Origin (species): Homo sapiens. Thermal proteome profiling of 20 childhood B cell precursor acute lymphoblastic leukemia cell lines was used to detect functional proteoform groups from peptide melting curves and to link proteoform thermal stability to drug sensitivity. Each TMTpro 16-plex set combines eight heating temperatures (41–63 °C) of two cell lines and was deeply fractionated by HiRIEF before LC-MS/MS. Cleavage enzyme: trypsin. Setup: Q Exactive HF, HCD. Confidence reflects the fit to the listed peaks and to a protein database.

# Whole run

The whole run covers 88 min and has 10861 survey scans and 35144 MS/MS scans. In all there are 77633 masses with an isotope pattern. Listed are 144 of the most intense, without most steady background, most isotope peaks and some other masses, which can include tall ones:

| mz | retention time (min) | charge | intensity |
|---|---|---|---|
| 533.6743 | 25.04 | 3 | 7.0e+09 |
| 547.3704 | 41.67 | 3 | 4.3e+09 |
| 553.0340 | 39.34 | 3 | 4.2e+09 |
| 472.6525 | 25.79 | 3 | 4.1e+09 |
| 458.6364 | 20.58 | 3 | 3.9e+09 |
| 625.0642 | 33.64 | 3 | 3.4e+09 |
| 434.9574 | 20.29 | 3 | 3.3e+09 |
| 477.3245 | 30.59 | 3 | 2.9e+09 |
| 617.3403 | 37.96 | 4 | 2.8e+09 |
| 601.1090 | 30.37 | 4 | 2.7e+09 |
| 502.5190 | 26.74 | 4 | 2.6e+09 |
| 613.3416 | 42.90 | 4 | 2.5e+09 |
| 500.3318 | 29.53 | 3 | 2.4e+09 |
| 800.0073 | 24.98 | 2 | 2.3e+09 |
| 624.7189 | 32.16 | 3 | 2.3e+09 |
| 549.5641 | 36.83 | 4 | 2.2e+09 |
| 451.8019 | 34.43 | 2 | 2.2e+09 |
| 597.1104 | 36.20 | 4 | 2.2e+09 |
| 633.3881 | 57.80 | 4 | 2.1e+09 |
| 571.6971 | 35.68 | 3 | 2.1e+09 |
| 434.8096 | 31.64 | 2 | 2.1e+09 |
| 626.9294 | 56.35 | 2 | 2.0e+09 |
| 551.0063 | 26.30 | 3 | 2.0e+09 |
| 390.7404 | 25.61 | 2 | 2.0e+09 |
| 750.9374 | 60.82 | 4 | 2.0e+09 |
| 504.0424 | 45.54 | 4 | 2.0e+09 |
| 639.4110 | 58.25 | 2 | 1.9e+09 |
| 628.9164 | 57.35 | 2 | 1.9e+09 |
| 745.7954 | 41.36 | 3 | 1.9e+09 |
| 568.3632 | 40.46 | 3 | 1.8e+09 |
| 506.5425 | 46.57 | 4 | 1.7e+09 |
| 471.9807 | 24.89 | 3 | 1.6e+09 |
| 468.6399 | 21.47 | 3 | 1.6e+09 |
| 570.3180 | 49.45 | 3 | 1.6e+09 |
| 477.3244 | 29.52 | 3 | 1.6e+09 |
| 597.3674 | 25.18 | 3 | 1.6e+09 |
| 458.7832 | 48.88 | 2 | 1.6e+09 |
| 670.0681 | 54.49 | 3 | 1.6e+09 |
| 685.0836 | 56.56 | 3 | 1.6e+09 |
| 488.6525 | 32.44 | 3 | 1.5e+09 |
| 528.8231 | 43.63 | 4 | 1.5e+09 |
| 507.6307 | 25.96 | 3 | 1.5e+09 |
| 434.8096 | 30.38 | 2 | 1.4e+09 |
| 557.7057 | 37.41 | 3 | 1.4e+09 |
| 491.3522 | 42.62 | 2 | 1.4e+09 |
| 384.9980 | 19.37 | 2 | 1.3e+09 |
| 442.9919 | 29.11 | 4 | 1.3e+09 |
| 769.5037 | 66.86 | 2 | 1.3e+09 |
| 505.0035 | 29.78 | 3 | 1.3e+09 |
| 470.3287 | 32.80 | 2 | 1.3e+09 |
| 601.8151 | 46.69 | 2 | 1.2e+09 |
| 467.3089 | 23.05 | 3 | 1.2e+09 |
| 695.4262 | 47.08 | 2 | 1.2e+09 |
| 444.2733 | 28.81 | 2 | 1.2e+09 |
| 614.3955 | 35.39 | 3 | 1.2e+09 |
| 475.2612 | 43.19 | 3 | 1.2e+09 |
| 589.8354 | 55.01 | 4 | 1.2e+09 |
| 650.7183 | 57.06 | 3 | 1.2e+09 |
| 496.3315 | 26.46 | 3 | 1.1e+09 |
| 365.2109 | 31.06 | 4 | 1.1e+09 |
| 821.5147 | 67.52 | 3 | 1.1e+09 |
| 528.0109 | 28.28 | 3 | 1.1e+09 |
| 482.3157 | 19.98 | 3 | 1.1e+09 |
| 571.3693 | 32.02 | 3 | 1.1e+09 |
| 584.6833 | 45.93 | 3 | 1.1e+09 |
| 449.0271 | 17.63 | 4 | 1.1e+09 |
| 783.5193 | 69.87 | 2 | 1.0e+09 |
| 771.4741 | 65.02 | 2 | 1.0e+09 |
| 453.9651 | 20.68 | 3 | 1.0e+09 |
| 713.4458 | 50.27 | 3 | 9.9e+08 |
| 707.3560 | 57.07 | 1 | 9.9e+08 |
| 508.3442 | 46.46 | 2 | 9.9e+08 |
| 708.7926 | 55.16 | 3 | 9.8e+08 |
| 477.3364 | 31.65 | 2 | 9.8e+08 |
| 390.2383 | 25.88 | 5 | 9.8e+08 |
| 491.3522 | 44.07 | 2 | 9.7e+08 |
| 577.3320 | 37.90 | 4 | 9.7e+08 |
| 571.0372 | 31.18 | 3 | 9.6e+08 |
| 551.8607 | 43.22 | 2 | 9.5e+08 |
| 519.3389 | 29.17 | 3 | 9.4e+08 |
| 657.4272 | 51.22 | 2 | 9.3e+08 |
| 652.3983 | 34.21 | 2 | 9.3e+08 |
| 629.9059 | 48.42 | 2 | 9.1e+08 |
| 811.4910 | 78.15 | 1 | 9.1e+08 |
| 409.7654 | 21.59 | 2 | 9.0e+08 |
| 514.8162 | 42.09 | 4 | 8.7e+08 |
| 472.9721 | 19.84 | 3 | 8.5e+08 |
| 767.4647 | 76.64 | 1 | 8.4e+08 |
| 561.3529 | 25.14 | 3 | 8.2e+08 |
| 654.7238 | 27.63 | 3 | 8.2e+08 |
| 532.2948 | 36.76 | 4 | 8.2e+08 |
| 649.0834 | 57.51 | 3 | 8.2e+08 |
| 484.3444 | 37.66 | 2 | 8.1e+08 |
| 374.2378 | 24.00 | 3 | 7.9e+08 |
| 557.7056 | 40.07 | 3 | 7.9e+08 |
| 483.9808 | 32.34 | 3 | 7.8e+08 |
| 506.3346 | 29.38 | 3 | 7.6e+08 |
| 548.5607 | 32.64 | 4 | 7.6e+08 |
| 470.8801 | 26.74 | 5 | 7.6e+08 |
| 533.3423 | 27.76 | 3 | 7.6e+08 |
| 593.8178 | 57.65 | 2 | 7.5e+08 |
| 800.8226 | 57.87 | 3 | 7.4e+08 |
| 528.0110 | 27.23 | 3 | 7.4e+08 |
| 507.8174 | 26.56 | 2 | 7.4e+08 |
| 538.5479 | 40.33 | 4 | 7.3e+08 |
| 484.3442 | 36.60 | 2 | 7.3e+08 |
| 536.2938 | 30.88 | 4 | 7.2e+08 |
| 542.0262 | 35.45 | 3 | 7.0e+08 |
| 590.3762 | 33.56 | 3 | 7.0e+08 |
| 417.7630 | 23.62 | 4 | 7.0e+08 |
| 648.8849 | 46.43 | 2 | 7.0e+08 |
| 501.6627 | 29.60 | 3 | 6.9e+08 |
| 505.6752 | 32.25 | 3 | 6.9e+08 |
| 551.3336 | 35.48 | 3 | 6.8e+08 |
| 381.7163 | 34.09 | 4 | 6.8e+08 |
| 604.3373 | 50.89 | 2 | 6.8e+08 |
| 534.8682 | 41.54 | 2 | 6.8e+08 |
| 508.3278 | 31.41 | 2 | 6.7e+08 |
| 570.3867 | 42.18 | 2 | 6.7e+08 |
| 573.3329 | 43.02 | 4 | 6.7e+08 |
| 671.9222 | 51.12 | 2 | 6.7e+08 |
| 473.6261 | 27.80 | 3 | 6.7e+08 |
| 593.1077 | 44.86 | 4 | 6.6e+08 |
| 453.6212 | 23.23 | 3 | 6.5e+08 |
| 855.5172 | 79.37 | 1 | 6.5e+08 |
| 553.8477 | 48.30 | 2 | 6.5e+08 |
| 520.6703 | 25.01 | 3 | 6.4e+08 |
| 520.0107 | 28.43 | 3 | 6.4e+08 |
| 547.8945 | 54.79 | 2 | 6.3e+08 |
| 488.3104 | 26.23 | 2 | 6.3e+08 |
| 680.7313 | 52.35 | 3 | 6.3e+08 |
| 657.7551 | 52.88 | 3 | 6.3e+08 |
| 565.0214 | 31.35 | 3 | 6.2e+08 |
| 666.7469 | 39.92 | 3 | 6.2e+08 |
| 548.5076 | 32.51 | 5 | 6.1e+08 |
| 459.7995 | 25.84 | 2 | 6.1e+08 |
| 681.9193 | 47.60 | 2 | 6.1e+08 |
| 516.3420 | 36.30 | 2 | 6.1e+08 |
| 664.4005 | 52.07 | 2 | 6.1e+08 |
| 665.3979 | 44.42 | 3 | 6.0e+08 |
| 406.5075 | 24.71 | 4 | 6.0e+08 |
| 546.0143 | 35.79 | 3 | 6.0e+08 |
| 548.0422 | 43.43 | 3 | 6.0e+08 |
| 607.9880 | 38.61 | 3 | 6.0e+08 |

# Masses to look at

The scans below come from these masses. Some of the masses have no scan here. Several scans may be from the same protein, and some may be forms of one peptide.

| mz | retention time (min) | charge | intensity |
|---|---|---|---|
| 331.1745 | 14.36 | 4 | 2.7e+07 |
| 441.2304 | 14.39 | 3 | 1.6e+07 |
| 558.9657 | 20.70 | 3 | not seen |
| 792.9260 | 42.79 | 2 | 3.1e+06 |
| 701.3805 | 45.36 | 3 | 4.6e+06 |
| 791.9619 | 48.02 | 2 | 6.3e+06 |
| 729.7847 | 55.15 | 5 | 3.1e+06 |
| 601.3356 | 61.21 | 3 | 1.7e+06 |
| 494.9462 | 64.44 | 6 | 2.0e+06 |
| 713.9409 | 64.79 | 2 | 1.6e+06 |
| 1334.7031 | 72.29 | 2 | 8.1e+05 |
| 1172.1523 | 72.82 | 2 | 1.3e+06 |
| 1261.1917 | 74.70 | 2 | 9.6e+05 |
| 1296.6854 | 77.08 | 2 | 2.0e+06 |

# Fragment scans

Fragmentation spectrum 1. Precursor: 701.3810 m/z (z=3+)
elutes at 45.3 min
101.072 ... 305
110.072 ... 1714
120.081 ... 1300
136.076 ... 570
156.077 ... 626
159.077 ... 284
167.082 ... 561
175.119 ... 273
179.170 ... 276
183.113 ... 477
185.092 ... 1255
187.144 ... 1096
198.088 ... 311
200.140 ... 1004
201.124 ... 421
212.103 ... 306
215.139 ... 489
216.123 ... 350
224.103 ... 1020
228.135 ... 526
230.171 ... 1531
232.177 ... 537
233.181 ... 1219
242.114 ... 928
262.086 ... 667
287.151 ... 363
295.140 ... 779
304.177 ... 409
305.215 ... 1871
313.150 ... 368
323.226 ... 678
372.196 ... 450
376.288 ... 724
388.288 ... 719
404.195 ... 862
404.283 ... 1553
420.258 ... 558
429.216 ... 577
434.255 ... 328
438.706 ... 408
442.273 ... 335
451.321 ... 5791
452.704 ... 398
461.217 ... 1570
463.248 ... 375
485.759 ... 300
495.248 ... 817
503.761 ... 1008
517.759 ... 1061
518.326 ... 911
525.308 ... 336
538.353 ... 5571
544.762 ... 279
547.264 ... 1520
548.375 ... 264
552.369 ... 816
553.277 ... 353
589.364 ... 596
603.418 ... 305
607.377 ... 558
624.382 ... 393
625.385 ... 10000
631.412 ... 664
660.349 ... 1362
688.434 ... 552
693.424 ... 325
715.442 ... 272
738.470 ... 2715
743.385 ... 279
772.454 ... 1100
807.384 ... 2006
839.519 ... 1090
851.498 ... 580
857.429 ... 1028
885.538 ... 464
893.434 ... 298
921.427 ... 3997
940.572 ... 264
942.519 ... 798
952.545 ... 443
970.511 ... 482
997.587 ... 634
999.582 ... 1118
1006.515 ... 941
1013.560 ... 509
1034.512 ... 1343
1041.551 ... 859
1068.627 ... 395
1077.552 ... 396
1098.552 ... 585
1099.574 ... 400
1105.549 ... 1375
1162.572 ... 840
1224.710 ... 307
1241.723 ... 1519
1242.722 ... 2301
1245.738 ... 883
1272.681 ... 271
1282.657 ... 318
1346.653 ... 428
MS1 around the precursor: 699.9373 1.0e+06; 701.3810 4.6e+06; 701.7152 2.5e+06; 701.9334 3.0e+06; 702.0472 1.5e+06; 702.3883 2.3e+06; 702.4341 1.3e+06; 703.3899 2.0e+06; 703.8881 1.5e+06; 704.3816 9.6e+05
Interpretation: FRQDLM[Oxidation]NIAGTTLSSK[TMTpro] (99%)
Labelled peaks: 101.07 imm. Q; 120.08 imm. F; 159.08 int. GT; 183.11 int. LS-H2O; 187.14 int. TL-CO; 200.14 int. NI-CO; 201.12 int. LS; 215.14 int. TL; 228.14 int. NI; 262.09 int. M[Oxidation]N; 287.15 b(2)-NH3; 304.18 b(2); 305.22 whole tag; 404.20 b(6)++; 420.26 y(5)++; 451.32 y(1); 452.70 b(7)-NH3++; 461.22 b(7)++; 517.76 b(8)++; 538.35 y(2); 544.76 b(9)-NH3++; 547.26 b(4); 553.28 b(9)++; 607.38 y(3)-H2O; 625.39 y(3); 660.35 b(5); 738.47 y(4); 743.39 b(6)-CH4SO; 807.38 b(6); 839.52 y(5); 857.43 b(7)-CH4SO; 893.43 a(7); 921.43 b(7); 940.57 y(6); 970.51 b(8)-CH4SO; 997.59 y(7); 1006.52 a(8); 1034.51 b(8); 1041.55 b(9)-CH4SO; 1068.63 y(8); 1077.55 a(9); 1105.55 b(9); 1162.57 b(10); 1346.65 b(12)-H2O

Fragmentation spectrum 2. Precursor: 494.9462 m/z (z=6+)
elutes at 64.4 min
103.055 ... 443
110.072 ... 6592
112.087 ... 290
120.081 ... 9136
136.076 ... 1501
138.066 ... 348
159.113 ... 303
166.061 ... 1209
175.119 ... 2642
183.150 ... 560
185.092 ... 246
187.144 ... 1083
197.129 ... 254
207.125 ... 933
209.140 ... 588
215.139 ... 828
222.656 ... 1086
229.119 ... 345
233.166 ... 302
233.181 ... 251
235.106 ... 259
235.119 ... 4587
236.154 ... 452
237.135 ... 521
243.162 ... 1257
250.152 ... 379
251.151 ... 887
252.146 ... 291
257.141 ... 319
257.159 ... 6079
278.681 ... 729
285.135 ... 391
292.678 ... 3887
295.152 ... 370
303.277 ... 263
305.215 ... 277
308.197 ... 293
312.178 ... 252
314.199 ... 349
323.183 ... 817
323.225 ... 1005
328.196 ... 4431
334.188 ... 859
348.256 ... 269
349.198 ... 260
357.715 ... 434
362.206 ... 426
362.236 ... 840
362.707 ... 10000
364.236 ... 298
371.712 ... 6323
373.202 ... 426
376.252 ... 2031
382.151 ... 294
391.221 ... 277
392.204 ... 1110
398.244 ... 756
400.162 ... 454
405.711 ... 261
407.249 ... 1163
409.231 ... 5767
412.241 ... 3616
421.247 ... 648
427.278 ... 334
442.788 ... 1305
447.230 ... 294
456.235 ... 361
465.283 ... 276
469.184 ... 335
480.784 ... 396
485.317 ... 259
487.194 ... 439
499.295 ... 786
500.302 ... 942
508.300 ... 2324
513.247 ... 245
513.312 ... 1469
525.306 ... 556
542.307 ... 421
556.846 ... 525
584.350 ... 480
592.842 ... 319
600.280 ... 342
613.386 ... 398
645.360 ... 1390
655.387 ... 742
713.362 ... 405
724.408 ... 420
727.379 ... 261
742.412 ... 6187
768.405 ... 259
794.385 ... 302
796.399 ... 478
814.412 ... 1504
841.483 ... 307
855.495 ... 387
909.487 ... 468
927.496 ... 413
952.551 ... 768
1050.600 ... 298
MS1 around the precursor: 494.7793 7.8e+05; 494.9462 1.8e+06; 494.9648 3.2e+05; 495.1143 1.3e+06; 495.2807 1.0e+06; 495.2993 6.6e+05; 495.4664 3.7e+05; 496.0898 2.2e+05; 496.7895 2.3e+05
Interpretation: [TMTpro]-AHAASVFLTLLHFDSPPIPHVPHR at M+1 (99%)
Labelled peaks: 110.07 imm. H; 112.09 imm. R-NH3; 120.08 imm. F; 175.12 y(1); 185.09 int. SP; 187.14 int. LT-CO; 197.13 int. VP; 207.13 int. PH-CO; 209.14 int. HV-CO; 215.14 int. LT; 235.12 int. PH; 237.14 int. HV; 251.15 int. LH; 257.14 int. HF-CO; 257.16 b(2)++; 285.14 int. HF; 292.68 b(3)++; 295.15 y(2)-NH3; 305.22 whole tag; 308.20 int. PPI; 312.18 y(2); 323.18 y(5)++; 328.20 b(4)++; 334.19 int. PHV; 348.26 a(1); 362.21 int. FLT; 362.71 b(5)-H2O++; 364.24 int. LLH; 371.71 b(5)++; 376.25 b(1); 391.22 y(3)-H2O; 392.20 y(3)-NH3; 400.16 int. HFD; 409.23 y(3); 412.24 b(6)-H2O++; 421.25 b(6)++; 465.28 int. TLLH; 485.32 a(2); 487.19 int. HFDS; 508.30 y(4); 513.25 int. LHFD; 513.31 b(2); 525.31 y(9)++; 542.31 int. PPIPH; 584.35 b(3); 592.84 b(9)-H2O++; 645.36 y(5); 655.39 b(4); 724.41 b(5)-H2O; 742.41 b(5); 768.41 y(13)++; 841.48 b(6); 855.50 y(7); 952.55 y(8)

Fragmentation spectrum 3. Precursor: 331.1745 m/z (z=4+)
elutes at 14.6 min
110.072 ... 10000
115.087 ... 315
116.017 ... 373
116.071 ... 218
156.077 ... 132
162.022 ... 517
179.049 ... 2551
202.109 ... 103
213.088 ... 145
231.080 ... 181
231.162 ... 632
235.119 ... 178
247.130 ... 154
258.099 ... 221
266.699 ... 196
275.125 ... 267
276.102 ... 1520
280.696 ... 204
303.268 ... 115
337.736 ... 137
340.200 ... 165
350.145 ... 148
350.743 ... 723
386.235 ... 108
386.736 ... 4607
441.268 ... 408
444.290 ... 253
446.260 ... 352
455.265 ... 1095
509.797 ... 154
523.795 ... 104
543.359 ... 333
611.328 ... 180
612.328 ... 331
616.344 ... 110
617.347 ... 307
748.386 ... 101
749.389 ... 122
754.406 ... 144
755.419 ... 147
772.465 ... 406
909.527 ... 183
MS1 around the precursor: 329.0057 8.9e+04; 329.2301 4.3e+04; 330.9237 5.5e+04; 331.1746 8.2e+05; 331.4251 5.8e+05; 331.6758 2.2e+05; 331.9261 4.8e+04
Interpretation: [TMTpro]-RVPDHHPC[Carbamidomethyl] (99%)
Labelled peaks: 110.07 imm. H; 179.05 y(1); 213.09 int. PD; 231.16 b(1)++; 235.12 int. HP; 247.13 int. HH-CO; 275.13 int. HH; 276.10 y(2); 280.70 b(2)++; 350.15 int. PDH; 386.74 b(4)++; 446.26 b(5)-H2O++; 455.27 b(5)++; 523.80 b(6)++; 543.36 b(2)-NH3; 772.47 b(4); 909.53 b(5)

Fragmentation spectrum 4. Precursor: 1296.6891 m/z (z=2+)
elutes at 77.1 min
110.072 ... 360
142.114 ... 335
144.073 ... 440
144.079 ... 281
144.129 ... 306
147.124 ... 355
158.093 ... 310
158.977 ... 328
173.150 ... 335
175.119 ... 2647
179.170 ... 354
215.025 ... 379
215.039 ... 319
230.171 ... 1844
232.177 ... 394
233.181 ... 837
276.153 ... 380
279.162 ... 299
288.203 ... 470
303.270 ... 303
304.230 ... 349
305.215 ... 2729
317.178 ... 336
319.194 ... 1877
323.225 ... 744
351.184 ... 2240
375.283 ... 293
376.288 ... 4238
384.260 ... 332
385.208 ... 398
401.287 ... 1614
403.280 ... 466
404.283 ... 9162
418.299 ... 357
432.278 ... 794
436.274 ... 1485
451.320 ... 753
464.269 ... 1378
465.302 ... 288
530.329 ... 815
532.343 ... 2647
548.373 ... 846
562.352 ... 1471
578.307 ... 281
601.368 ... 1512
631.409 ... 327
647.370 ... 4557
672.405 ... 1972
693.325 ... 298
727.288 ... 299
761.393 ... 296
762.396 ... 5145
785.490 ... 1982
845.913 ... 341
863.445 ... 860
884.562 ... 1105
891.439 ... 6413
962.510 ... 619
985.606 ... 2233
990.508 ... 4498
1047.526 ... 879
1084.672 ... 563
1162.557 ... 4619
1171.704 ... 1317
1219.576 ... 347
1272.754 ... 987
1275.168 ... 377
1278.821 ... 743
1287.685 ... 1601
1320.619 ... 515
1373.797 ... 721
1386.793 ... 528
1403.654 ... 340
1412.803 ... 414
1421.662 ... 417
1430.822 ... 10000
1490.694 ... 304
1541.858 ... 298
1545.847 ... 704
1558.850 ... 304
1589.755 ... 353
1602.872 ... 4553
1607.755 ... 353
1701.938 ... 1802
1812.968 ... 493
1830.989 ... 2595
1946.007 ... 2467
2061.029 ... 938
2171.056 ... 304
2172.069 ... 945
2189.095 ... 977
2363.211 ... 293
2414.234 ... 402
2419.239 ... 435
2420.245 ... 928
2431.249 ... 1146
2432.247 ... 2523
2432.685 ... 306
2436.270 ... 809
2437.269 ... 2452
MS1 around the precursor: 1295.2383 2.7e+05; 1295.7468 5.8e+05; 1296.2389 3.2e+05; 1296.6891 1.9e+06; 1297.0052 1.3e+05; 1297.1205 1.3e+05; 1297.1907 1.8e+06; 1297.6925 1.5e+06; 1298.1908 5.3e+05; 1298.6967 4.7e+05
Interpretation: [TMTpro]-VQDDEVGDGTTSVTVLAAELLR (99%)
Labelled peaks: 158.09 y(1)-NH3; 175.12 y(1); 288.20 y(2); 305.22 whole tag; 376.29 a(1); 384.26 y(3)-NH3; 385.21 int. LAAE; 401.29 y(3); 404.28 b(1); 530.33 y(4); 532.34 b(2); 601.37 y(5); 647.37 b(3); 672.41 y(6); 762.40 b(4); 785.49 y(7); 863.45 a(5); 884.56 y(8); 891.44 b(5); 962.51 a(6); 985.61 y(9); 990.51 b(6); 1047.53 b(7); 1084.67 y(10); 1162.56 b(8); 1171.70 y(11); 1219.58 b(9); 1272.75 y(12); 1287.69 parent-H2O++; 1320.62 b(10); 1373.80 y(13); 1403.65 b(11)-H2O; 1412.80 y(14)-H2O; 1421.66 b(11); 1430.82 y(14); 1490.69 b(12)-H2O; 1545.85 y(15); 1589.76 b(13)-H2O; 1602.87 y(16); 1701.94 y(17); 1812.97 y(18)-H2O; 1830.99 y(18); 1946.01 y(19); 2061.03 y(20); 2172.07 y(21)-NH3; 2189.10 y(21)

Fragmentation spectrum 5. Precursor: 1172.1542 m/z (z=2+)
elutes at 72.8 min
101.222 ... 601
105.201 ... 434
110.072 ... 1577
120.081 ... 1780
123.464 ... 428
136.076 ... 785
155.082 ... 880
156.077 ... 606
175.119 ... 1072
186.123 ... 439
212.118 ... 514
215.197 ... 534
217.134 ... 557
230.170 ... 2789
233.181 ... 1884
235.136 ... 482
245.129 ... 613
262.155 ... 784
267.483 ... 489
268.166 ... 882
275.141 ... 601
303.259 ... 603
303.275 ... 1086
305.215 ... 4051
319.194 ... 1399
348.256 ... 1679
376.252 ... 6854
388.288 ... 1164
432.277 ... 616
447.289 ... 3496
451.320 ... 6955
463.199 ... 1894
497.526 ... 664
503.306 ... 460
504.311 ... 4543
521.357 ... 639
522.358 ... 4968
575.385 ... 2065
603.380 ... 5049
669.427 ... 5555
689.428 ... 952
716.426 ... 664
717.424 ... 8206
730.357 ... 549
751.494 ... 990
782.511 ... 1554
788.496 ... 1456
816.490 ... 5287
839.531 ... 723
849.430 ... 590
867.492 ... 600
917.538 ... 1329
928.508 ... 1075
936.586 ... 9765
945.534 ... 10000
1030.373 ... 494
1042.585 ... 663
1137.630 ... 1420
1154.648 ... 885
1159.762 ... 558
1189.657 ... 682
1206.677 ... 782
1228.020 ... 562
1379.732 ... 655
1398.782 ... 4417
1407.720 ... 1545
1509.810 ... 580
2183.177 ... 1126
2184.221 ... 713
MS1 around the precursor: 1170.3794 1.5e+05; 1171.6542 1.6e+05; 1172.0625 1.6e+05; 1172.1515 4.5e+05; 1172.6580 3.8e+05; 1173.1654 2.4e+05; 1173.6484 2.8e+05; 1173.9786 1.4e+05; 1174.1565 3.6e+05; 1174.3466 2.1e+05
Interpretation: [TMTpro]-AAGVNVEPFW[Dioxidation]PGLFAK[TMTpro] (90%)
Labelled peaks: 120.08 imm. F; 155.08 int. PG; 217.13 int. PF-CO; 245.13 int. PF; 268.17 int. PGL; 305.22 whole tag; 348.26 a(1); 376.25 b(1); 447.29 b(2); 451.32 y(1); 463.20 int. PFW[Dioxidation]; 504.31 b(3); 522.36 y(2); 575.39 a(4); 603.38 b(4); 669.43 y(3); 689.43 a(5); 717.42 b(5); 730.36 int. PFW[Dioxidation]PGL; 782.51 y(4); 788.50 a(6); 816.49 b(6); 839.53 y(5); 917.54 a(7); 928.51 b(7)-NH3; 936.59 y(6); 945.53 b(7); 1042.59 b(8); 1137.63 y(7)-NH3; 1154.65 y(7); 1189.66 b(9); 1379.73 a(10); 1398.78 y(9); 1407.72 b(10); 1509.81 y(10)-H2O

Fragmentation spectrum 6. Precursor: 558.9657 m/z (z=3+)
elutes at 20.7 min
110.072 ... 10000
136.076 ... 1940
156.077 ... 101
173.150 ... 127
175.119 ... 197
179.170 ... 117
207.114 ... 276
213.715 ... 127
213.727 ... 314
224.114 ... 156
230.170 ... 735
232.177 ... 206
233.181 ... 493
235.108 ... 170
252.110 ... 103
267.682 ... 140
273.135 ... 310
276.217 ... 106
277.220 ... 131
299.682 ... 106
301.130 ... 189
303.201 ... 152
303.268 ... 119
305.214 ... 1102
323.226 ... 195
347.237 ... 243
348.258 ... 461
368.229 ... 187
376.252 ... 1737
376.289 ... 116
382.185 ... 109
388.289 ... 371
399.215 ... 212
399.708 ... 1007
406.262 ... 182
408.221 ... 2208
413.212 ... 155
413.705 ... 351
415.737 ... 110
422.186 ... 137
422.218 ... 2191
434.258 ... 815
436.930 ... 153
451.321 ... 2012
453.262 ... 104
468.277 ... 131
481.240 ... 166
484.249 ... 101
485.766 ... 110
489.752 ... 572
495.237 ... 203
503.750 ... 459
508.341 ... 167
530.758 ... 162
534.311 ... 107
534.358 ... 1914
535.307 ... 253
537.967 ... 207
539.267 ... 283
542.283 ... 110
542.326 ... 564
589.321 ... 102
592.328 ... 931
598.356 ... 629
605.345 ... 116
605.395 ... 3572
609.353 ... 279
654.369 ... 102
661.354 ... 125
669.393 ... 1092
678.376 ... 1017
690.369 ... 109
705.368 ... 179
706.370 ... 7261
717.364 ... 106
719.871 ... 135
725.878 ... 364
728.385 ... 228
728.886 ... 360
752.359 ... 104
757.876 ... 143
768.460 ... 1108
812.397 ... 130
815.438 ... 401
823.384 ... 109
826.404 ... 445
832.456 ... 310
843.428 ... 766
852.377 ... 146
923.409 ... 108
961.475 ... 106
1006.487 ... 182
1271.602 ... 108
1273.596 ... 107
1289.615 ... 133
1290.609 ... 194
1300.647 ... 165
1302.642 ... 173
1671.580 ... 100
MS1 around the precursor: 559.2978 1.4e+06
Interpretation: [TMTpro]-ETGNHYAM[Oxidation]K[TMTpro] (99%)
Labelled peaks: 110.07 imm. H; 136.08 imm. Y; 207.11 int. YA-CO; 224.11 int. NH-CO; 235.11 int. YA; 252.11 int. NH; 267.68 y(2)-CH4SO++; 273.14 int. HY-CO; 299.68 y(2)++; 301.13 int. HY; 305.21 whole tag; 406.26 a(1); 408.22 y(4)-NH3++; 413.21 b(5)-H2O++; 413.71 b(5)-NH3++; 422.22 b(5)++; 434.26 b(1); 451.32 y(1); 495.24 b(6)-NH3++; 503.75 b(6)++; 530.76 b(7)-NH3++; 534.36 y(2)-CH4SO; 535.31 b(2); 539.27 b(7)++; 542.28 y(6)++; 592.33 b(3); 598.36 y(2); 605.40 y(3)-CH4SO; 669.39 y(3); 678.38 a(4); 706.37 b(4); 768.46 y(4)-CH4SO; 815.44 y(4)-NH3; 826.40 b(5)-NH3; 832.46 y(4); 843.43 b(5); 1006.49 b(6)

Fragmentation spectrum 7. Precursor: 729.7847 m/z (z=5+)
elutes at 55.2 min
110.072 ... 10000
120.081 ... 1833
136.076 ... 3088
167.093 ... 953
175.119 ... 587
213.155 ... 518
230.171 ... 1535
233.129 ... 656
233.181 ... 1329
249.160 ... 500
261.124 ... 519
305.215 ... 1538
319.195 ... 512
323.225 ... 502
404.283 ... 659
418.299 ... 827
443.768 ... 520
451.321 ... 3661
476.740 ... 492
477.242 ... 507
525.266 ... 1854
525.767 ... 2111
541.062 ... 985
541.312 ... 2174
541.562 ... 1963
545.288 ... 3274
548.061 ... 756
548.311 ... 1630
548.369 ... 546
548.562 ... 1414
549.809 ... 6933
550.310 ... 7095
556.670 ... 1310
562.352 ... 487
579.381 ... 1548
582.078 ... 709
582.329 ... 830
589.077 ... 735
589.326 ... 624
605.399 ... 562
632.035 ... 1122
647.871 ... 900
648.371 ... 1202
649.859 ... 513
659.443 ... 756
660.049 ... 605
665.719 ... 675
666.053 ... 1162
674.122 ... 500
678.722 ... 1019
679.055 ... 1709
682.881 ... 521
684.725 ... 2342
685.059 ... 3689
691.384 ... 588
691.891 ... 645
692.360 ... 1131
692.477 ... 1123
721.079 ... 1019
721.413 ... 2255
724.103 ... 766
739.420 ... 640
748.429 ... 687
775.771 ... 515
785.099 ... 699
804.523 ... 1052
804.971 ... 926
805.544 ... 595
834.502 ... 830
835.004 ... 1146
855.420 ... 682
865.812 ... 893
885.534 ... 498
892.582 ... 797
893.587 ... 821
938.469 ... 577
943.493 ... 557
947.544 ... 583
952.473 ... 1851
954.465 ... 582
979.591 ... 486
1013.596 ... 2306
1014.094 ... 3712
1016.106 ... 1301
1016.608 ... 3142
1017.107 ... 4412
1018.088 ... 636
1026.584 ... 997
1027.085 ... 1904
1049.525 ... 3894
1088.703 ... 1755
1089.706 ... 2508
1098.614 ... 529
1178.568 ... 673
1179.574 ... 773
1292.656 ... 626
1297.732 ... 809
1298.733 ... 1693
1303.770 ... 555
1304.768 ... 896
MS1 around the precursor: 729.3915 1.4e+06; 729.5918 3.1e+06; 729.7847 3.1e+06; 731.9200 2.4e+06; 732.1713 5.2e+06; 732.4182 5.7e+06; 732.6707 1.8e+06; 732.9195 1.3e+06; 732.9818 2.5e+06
Interpretation: [TMTpro]-RK[TMTpro]PQIIC[Carbamidomethyl]YPETGHYIEPPYFPLC[Carbamidomethyl]R at M+2 (80%)
Labelled peaks: 110.07 imm. H; 120.08 imm. F; 136.08 imm. Y; 175.12 y(1); 305.22 whole tag; 476.74 y(7)++; 477.24 y(7)++ isotope; 525.27 y(8)++; 525.77 y(8)++ isotope; 545.29 y(4); 556.67 b(8)+++; 632.04 b(10)+++; 665.72 b(11)+++; 666.05 b(11)+++ isotope; 684.73 b(12)+++; 685.06 b(12)+++ isotope; 692.36 y(5); 834.50 b(8)++; 835.00 b(8)++ isotope; 855.42 y(6); 947.54 b(10)++; 952.47 y(7); 1026.58 b(12)++; 1027.09 b(12)++ isotope; 1049.53 y(8); 1178.57 y(9); 1179.57 y(9) isotope

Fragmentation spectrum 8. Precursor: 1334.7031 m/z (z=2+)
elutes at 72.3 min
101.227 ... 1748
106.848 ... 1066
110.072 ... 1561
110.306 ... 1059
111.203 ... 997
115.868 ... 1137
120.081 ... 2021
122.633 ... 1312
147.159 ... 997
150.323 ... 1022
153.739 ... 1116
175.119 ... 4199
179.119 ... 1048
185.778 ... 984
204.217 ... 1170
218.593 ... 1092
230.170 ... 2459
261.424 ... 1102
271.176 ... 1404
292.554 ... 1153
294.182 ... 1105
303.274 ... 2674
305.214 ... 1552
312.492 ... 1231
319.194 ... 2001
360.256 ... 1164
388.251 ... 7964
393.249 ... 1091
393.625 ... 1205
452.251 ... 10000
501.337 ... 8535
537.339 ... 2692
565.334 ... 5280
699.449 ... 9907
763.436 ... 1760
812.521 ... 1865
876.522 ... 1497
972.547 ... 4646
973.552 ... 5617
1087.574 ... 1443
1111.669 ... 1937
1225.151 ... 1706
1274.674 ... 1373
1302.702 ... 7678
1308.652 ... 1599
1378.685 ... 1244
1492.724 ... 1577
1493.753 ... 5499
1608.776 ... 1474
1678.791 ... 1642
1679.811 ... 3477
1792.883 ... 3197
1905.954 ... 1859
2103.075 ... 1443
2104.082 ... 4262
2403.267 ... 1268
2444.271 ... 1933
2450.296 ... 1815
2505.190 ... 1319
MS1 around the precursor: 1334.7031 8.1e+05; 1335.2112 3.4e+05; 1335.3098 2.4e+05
Interpretation: [TMTpro]-M[Oxidation]LPTIIADNAGYDSADLVAQLR at M+1 (45%); alternatively [TMTpro]-M[Oxidation]LPTIIADN[Deamidated]AGYDSADLVAQLR (35%)
Either deamidation, or the instrument picked a heavier isotope.
Labelled peaks (first sequence): 175.12 y(1); 271.18 y(2)-NH3; 305.21 whole tag; 452.25 b(1); 501.34 b(2)-CH4SO; 537.34 a(2); 565.33 b(2); 699.45 y(6); 763.44 b(4); 812.52 b(5)-CH4SO; 876.52 b(5); 972.55 y(9); 973.55 y(9) isotope; 1087.57 y(10); 1111.67 b(8)-CH4SO; 1378.69 y(13); 1492.72 y(14); 1678.79 y(16); 2103.08 y(20); 2104.08 y(20) isotope

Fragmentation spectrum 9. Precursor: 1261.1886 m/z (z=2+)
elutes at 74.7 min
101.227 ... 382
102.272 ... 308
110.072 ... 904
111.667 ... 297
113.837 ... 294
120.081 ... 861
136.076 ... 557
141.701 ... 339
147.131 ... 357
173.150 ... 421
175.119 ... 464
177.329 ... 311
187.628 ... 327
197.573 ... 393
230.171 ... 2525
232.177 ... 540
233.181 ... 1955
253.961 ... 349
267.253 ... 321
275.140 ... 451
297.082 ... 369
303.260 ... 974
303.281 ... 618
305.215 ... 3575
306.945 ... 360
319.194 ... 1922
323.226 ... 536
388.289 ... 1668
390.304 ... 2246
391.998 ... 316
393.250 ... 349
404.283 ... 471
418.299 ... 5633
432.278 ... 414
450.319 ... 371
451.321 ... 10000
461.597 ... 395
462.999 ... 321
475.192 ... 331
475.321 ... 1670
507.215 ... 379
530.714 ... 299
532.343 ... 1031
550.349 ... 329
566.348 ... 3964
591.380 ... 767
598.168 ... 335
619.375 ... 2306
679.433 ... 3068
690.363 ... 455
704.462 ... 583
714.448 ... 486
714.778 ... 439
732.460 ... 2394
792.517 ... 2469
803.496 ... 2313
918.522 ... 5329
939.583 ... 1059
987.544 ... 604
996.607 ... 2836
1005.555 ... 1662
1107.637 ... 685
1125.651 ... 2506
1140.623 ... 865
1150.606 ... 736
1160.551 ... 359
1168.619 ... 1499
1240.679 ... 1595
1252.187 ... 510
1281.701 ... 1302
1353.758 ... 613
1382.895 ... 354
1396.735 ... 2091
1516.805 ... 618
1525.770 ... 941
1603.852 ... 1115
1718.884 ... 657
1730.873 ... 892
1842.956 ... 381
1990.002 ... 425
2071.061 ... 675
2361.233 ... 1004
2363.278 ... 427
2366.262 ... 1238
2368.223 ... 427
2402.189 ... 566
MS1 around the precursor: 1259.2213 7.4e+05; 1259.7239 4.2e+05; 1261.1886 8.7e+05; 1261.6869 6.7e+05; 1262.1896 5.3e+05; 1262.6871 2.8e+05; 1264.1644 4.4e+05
Interpretation: [TMTpro]-LGGSLADSYLDEGFLLDK[TMTpro] (99%)
Labelled peaks: 120.08 imm. F; 136.08 imm. Y; 305.22 whole tag; 390.30 a(1); 418.30 b(1); 451.32 y(1); 475.32 b(2); 532.34 b(3); 566.35 y(2); 591.38 a(4); 619.38 b(4); 679.43 y(3); 704.46 a(5); 714.45 b(5)-H2O; 732.46 b(5); 792.52 y(4); 803.50 b(6); 918.52 b(7); 939.58 y(5); 987.54 b(8)-H2O; 996.61 y(6); 1005.56 b(8); 1107.64 y(7)-H2O; 1125.65 y(7); 1140.62 a(9); 1150.61 b(9)-H2O; 1168.62 b(9); 1240.68 y(8); 1252.19 parent-H2O++; 1281.70 b(10); 1353.76 y(9); 1396.74 b(11); 1525.77 b(12); 1603.85 y(11); 1718.88 y(12); 1842.96 b(15); 2071.06 b(17)

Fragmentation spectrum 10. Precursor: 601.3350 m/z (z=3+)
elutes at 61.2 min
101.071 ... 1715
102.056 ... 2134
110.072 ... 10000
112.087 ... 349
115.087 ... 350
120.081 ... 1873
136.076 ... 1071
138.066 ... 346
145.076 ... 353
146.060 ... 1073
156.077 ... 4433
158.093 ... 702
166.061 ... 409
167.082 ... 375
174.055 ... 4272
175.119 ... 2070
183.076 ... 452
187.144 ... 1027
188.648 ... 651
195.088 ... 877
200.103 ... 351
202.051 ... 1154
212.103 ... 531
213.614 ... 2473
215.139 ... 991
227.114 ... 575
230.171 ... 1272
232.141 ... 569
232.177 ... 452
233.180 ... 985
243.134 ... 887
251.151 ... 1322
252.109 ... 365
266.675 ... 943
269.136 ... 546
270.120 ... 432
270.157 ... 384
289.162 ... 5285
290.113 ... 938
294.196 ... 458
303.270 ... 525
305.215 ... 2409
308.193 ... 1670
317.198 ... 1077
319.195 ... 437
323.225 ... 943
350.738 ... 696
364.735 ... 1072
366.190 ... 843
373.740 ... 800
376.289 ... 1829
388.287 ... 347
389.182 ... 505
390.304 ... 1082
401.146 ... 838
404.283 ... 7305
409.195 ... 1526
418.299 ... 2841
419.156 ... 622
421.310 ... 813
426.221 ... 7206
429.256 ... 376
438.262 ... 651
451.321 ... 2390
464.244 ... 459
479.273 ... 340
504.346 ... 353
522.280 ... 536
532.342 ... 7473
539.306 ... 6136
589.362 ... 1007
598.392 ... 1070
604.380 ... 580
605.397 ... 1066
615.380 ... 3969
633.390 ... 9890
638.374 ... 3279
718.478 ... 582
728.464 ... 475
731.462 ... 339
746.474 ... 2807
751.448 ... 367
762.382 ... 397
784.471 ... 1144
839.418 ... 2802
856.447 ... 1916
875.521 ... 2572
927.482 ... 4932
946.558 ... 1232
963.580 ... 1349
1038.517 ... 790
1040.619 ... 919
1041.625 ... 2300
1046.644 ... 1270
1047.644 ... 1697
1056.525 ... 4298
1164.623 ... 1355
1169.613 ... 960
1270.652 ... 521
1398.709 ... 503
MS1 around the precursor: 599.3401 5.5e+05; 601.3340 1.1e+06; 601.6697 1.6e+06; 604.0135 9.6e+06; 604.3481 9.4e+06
Interpretation: [TMTpro]-VQTLEAW[Dioxidation]VIHGGR (90%)
Labelled peaks: 101.07 imm. Q; 102.06 imm. E; 110.07 imm. H; 112.09 imm. R-NH3; 158.09 y(1)-NH3; 175.12 y(1); 187.14 int. TL-CO; 195.09 int. HG; 213.61 y(4)++; 215.14 int. TL; 232.14 y(2); 243.13 int. LE; 251.15 int. IH; 252.11 int. HGG; 270.16 y(5)++; 289.16 y(3); 290.11 int. AW[Dioxidation]; 305.22 whole tag; 376.29 a(1); 389.18 int. AW[Dioxidation]V; 401.15 int. EAW[Dioxidation]-H2O; 404.28 b(1); 409.20 y(4)-NH3; 419.16 int. EAW[Dioxidation]; 426.22 y(4); 464.24 y(8)++; 504.35 a(2); 522.28 y(5)-NH3; 532.34 b(2); 539.31 y(5); 605.40 a(3); 615.38 b(3)-H2O; 633.39 b(3); 638.37 y(6); 718.48 a(4); 728.46 b(4)-H2O; 746.47 b(4); 839.42 y(7)-NH3; 856.45 y(7); 875.52 b(5); 927.48 y(8); 946.56 b(6); 1038.52 y(9)-H2O; 1056.53 y(9); 1164.62 b(7); 1169.61 y(10); 1270.65 y(11); 1398.71 y(12)

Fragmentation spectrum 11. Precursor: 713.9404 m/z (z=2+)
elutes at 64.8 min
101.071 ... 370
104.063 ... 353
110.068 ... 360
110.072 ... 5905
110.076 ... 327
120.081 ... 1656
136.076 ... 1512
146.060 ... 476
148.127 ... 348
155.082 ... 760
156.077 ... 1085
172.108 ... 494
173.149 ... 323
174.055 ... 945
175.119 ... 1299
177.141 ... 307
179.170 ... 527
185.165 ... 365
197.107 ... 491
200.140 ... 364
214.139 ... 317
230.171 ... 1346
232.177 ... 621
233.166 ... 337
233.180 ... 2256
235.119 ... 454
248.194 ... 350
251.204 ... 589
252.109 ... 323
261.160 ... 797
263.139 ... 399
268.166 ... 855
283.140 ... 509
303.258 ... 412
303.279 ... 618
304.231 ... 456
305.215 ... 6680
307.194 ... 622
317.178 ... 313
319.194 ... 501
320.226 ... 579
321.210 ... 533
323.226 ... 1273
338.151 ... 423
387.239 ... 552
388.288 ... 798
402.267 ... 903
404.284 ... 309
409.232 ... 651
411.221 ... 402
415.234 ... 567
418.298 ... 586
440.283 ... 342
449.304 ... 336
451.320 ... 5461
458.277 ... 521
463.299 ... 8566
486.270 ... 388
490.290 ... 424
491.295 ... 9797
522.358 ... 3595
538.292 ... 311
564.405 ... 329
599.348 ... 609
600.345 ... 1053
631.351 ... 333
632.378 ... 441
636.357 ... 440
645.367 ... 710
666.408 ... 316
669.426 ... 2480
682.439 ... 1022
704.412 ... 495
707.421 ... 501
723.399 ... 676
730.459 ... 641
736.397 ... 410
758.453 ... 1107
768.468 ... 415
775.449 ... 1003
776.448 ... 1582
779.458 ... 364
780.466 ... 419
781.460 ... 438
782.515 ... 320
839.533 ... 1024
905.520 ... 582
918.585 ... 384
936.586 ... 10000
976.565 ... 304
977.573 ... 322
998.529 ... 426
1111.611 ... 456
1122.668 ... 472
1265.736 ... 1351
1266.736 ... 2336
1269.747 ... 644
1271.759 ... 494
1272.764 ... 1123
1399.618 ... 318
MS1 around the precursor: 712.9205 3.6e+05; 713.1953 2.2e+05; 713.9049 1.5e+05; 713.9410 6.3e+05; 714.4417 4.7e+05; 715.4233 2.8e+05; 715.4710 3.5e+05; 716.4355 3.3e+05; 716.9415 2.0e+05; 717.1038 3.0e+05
Compared with scan 5, the neutral mass is about 916.43 Da lighter. Shared peaks include that scan's y(1), y(2), y(3), y(4), y(5) and y(6). Moved by the same mass: scan 5's b(10) to 491.30 (b(1) here).
Interpretation: [TMTpro]-WPGLFAK[TMTpro] (99%)
Labelled peaks: 120.08 imm. F; 155.08 int. PG; 233.17 int. LF-CO; 261.16 int. LF; 268.17 int. PGL; 305.22 whole tag; 415.23 int. PGLF; 451.32 y(1); 463.30 a(1); 486.27 int. PGLFA; 491.30 b(1); 522.36 y(2); 645.37 b(3); 669.43 y(3); 730.46 a(4); 758.45 b(4); 782.52 y(4); 839.53 y(5); 905.52 b(5); 936.59 y(6); 976.57 b(6); 977.57 b(6) isotope

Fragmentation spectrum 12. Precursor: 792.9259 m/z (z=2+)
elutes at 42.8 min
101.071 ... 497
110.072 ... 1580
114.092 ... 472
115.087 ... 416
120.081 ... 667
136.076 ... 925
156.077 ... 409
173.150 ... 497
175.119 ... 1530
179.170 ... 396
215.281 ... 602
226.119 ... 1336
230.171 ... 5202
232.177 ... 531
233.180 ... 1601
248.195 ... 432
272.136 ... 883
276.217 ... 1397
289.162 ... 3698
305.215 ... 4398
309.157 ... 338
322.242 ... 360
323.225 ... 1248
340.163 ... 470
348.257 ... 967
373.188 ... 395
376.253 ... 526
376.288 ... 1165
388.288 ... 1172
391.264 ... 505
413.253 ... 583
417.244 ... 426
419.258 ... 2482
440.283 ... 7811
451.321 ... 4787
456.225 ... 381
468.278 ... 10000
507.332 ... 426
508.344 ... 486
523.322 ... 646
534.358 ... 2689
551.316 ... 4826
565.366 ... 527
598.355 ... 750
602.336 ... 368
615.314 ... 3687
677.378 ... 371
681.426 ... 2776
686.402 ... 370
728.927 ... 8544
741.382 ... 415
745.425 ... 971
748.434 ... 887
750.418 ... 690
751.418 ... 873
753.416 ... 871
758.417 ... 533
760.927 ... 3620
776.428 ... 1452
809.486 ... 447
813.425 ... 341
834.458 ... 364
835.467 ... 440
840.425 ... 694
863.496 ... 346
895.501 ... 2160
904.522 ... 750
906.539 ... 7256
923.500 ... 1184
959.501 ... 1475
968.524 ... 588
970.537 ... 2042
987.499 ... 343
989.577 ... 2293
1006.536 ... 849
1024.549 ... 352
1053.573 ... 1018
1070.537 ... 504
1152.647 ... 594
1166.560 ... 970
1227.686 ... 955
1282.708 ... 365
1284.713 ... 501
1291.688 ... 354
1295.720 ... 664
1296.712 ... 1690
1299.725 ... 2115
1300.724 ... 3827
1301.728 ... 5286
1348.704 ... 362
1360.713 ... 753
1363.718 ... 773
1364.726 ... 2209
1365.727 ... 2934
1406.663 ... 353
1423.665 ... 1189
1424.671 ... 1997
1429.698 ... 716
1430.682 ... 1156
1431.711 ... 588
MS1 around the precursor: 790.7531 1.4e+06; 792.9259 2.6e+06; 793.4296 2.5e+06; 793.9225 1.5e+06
Interpretation: [TMTpro]-YM[Oxidation]PQFM[Oxidation]K[TMTpro] (98%)
Labelled peaks: 101.07 imm. Q; 120.08 imm. F; 136.08 imm. Y; 305.22 whole tag; 373.19 int. PQF; 440.28 a(1); 451.32 y(1); 468.28 b(1); 534.36 y(2)-CH4SO; 551.32 b(2)-CH4SO; 598.36 y(2); 615.31 b(2); 681.43 y(3)-CH4SO; 745.43 y(3); 760.93 parent-CH4SO++; 776.43 b(4)-CH4SO; 809.49 y(4)-CH4SO; 840.43 b(4); 906.54 y(5)-CH4SO; 923.50 b(5)-CH4SO; 959.50 a(5); 970.54 y(5); 987.50 b(5); 1053.57 y(6)-CH4SO; 1070.54 b(6)-CH4SO

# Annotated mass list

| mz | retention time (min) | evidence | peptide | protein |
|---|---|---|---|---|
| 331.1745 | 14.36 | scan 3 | [TMTpro]-RVPDHHPC[Carbamidomethyl] | CCT2 |
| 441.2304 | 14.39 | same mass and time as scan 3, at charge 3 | [TMTpro]-RVPDHHPC[Carbamidomethyl] | CCT2 |
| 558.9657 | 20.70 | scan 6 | [TMTpro]-ETGNHYAM[Oxidation]K[TMTpro] | PRKACA |
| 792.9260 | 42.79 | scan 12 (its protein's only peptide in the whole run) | [TMTpro]-YM[Oxidation]PQFM[Oxidation]K[TMTpro] | REXO2 (rests on one peptide) |
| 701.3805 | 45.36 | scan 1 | FRQDLM[Oxidation]NIAGTTLSSK[TMTpro] | CCT2 |
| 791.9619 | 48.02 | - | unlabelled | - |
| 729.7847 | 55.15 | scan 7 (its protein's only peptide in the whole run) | [TMTpro]-RK[TMTpro]PQIIC[Carbamidomethyl]YPETGHYIEPPYFPLC[Carbamidomethyl]R at M+2 (uncertain) | ACOT1 (or a close relative), if the peptide is right (rests on one peptide) |
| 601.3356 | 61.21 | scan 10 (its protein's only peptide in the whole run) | [TMTpro]-VQTLEAW[Dioxidation]VIHGGR | CD38 (rests on one peptide) |
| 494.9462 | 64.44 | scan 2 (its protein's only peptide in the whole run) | [TMTpro]-AHAASVFLTLLHFDSPPIPHVPHR at M+1 | TBCD (rests on one peptide) |
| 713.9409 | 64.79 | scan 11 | [TMTpro]-WPGLFAK[TMTpro] | RPLP1 |
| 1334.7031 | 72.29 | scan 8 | [TMTpro]-M[Oxidation]LPTIIADNAGYDSADLVAQLR at M+1 (only a guess) | CCT2, if the peptide is right |
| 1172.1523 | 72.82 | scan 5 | [TMTpro]-AAGVNVEPFW[Dioxidation]PGLFAK[TMTpro] | RPLP1 |
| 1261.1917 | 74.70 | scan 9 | [TMTpro]-LGGSLADSYLDEGFLLDK[TMTpro] | CCT2 |
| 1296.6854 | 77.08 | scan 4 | [TMTpro]-VQDDEVGDGTTSVTVLAAELLR | CCT2 |

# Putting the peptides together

- Scans 1, 3, 4 and 9: 4 peptides of T-complex protein 1 subunit beta (CCT2, P78371). These scans cover residues 90-111, 155-170, 205-222 and 528-535 of its 535 residues. Scan 8 may belong here too.
- Scans 5 and 11: 2 peptides of Large ribosomal subunit protein P1 (RPLP1, P05386). These scans cover residues 34-49 of its 114 residues.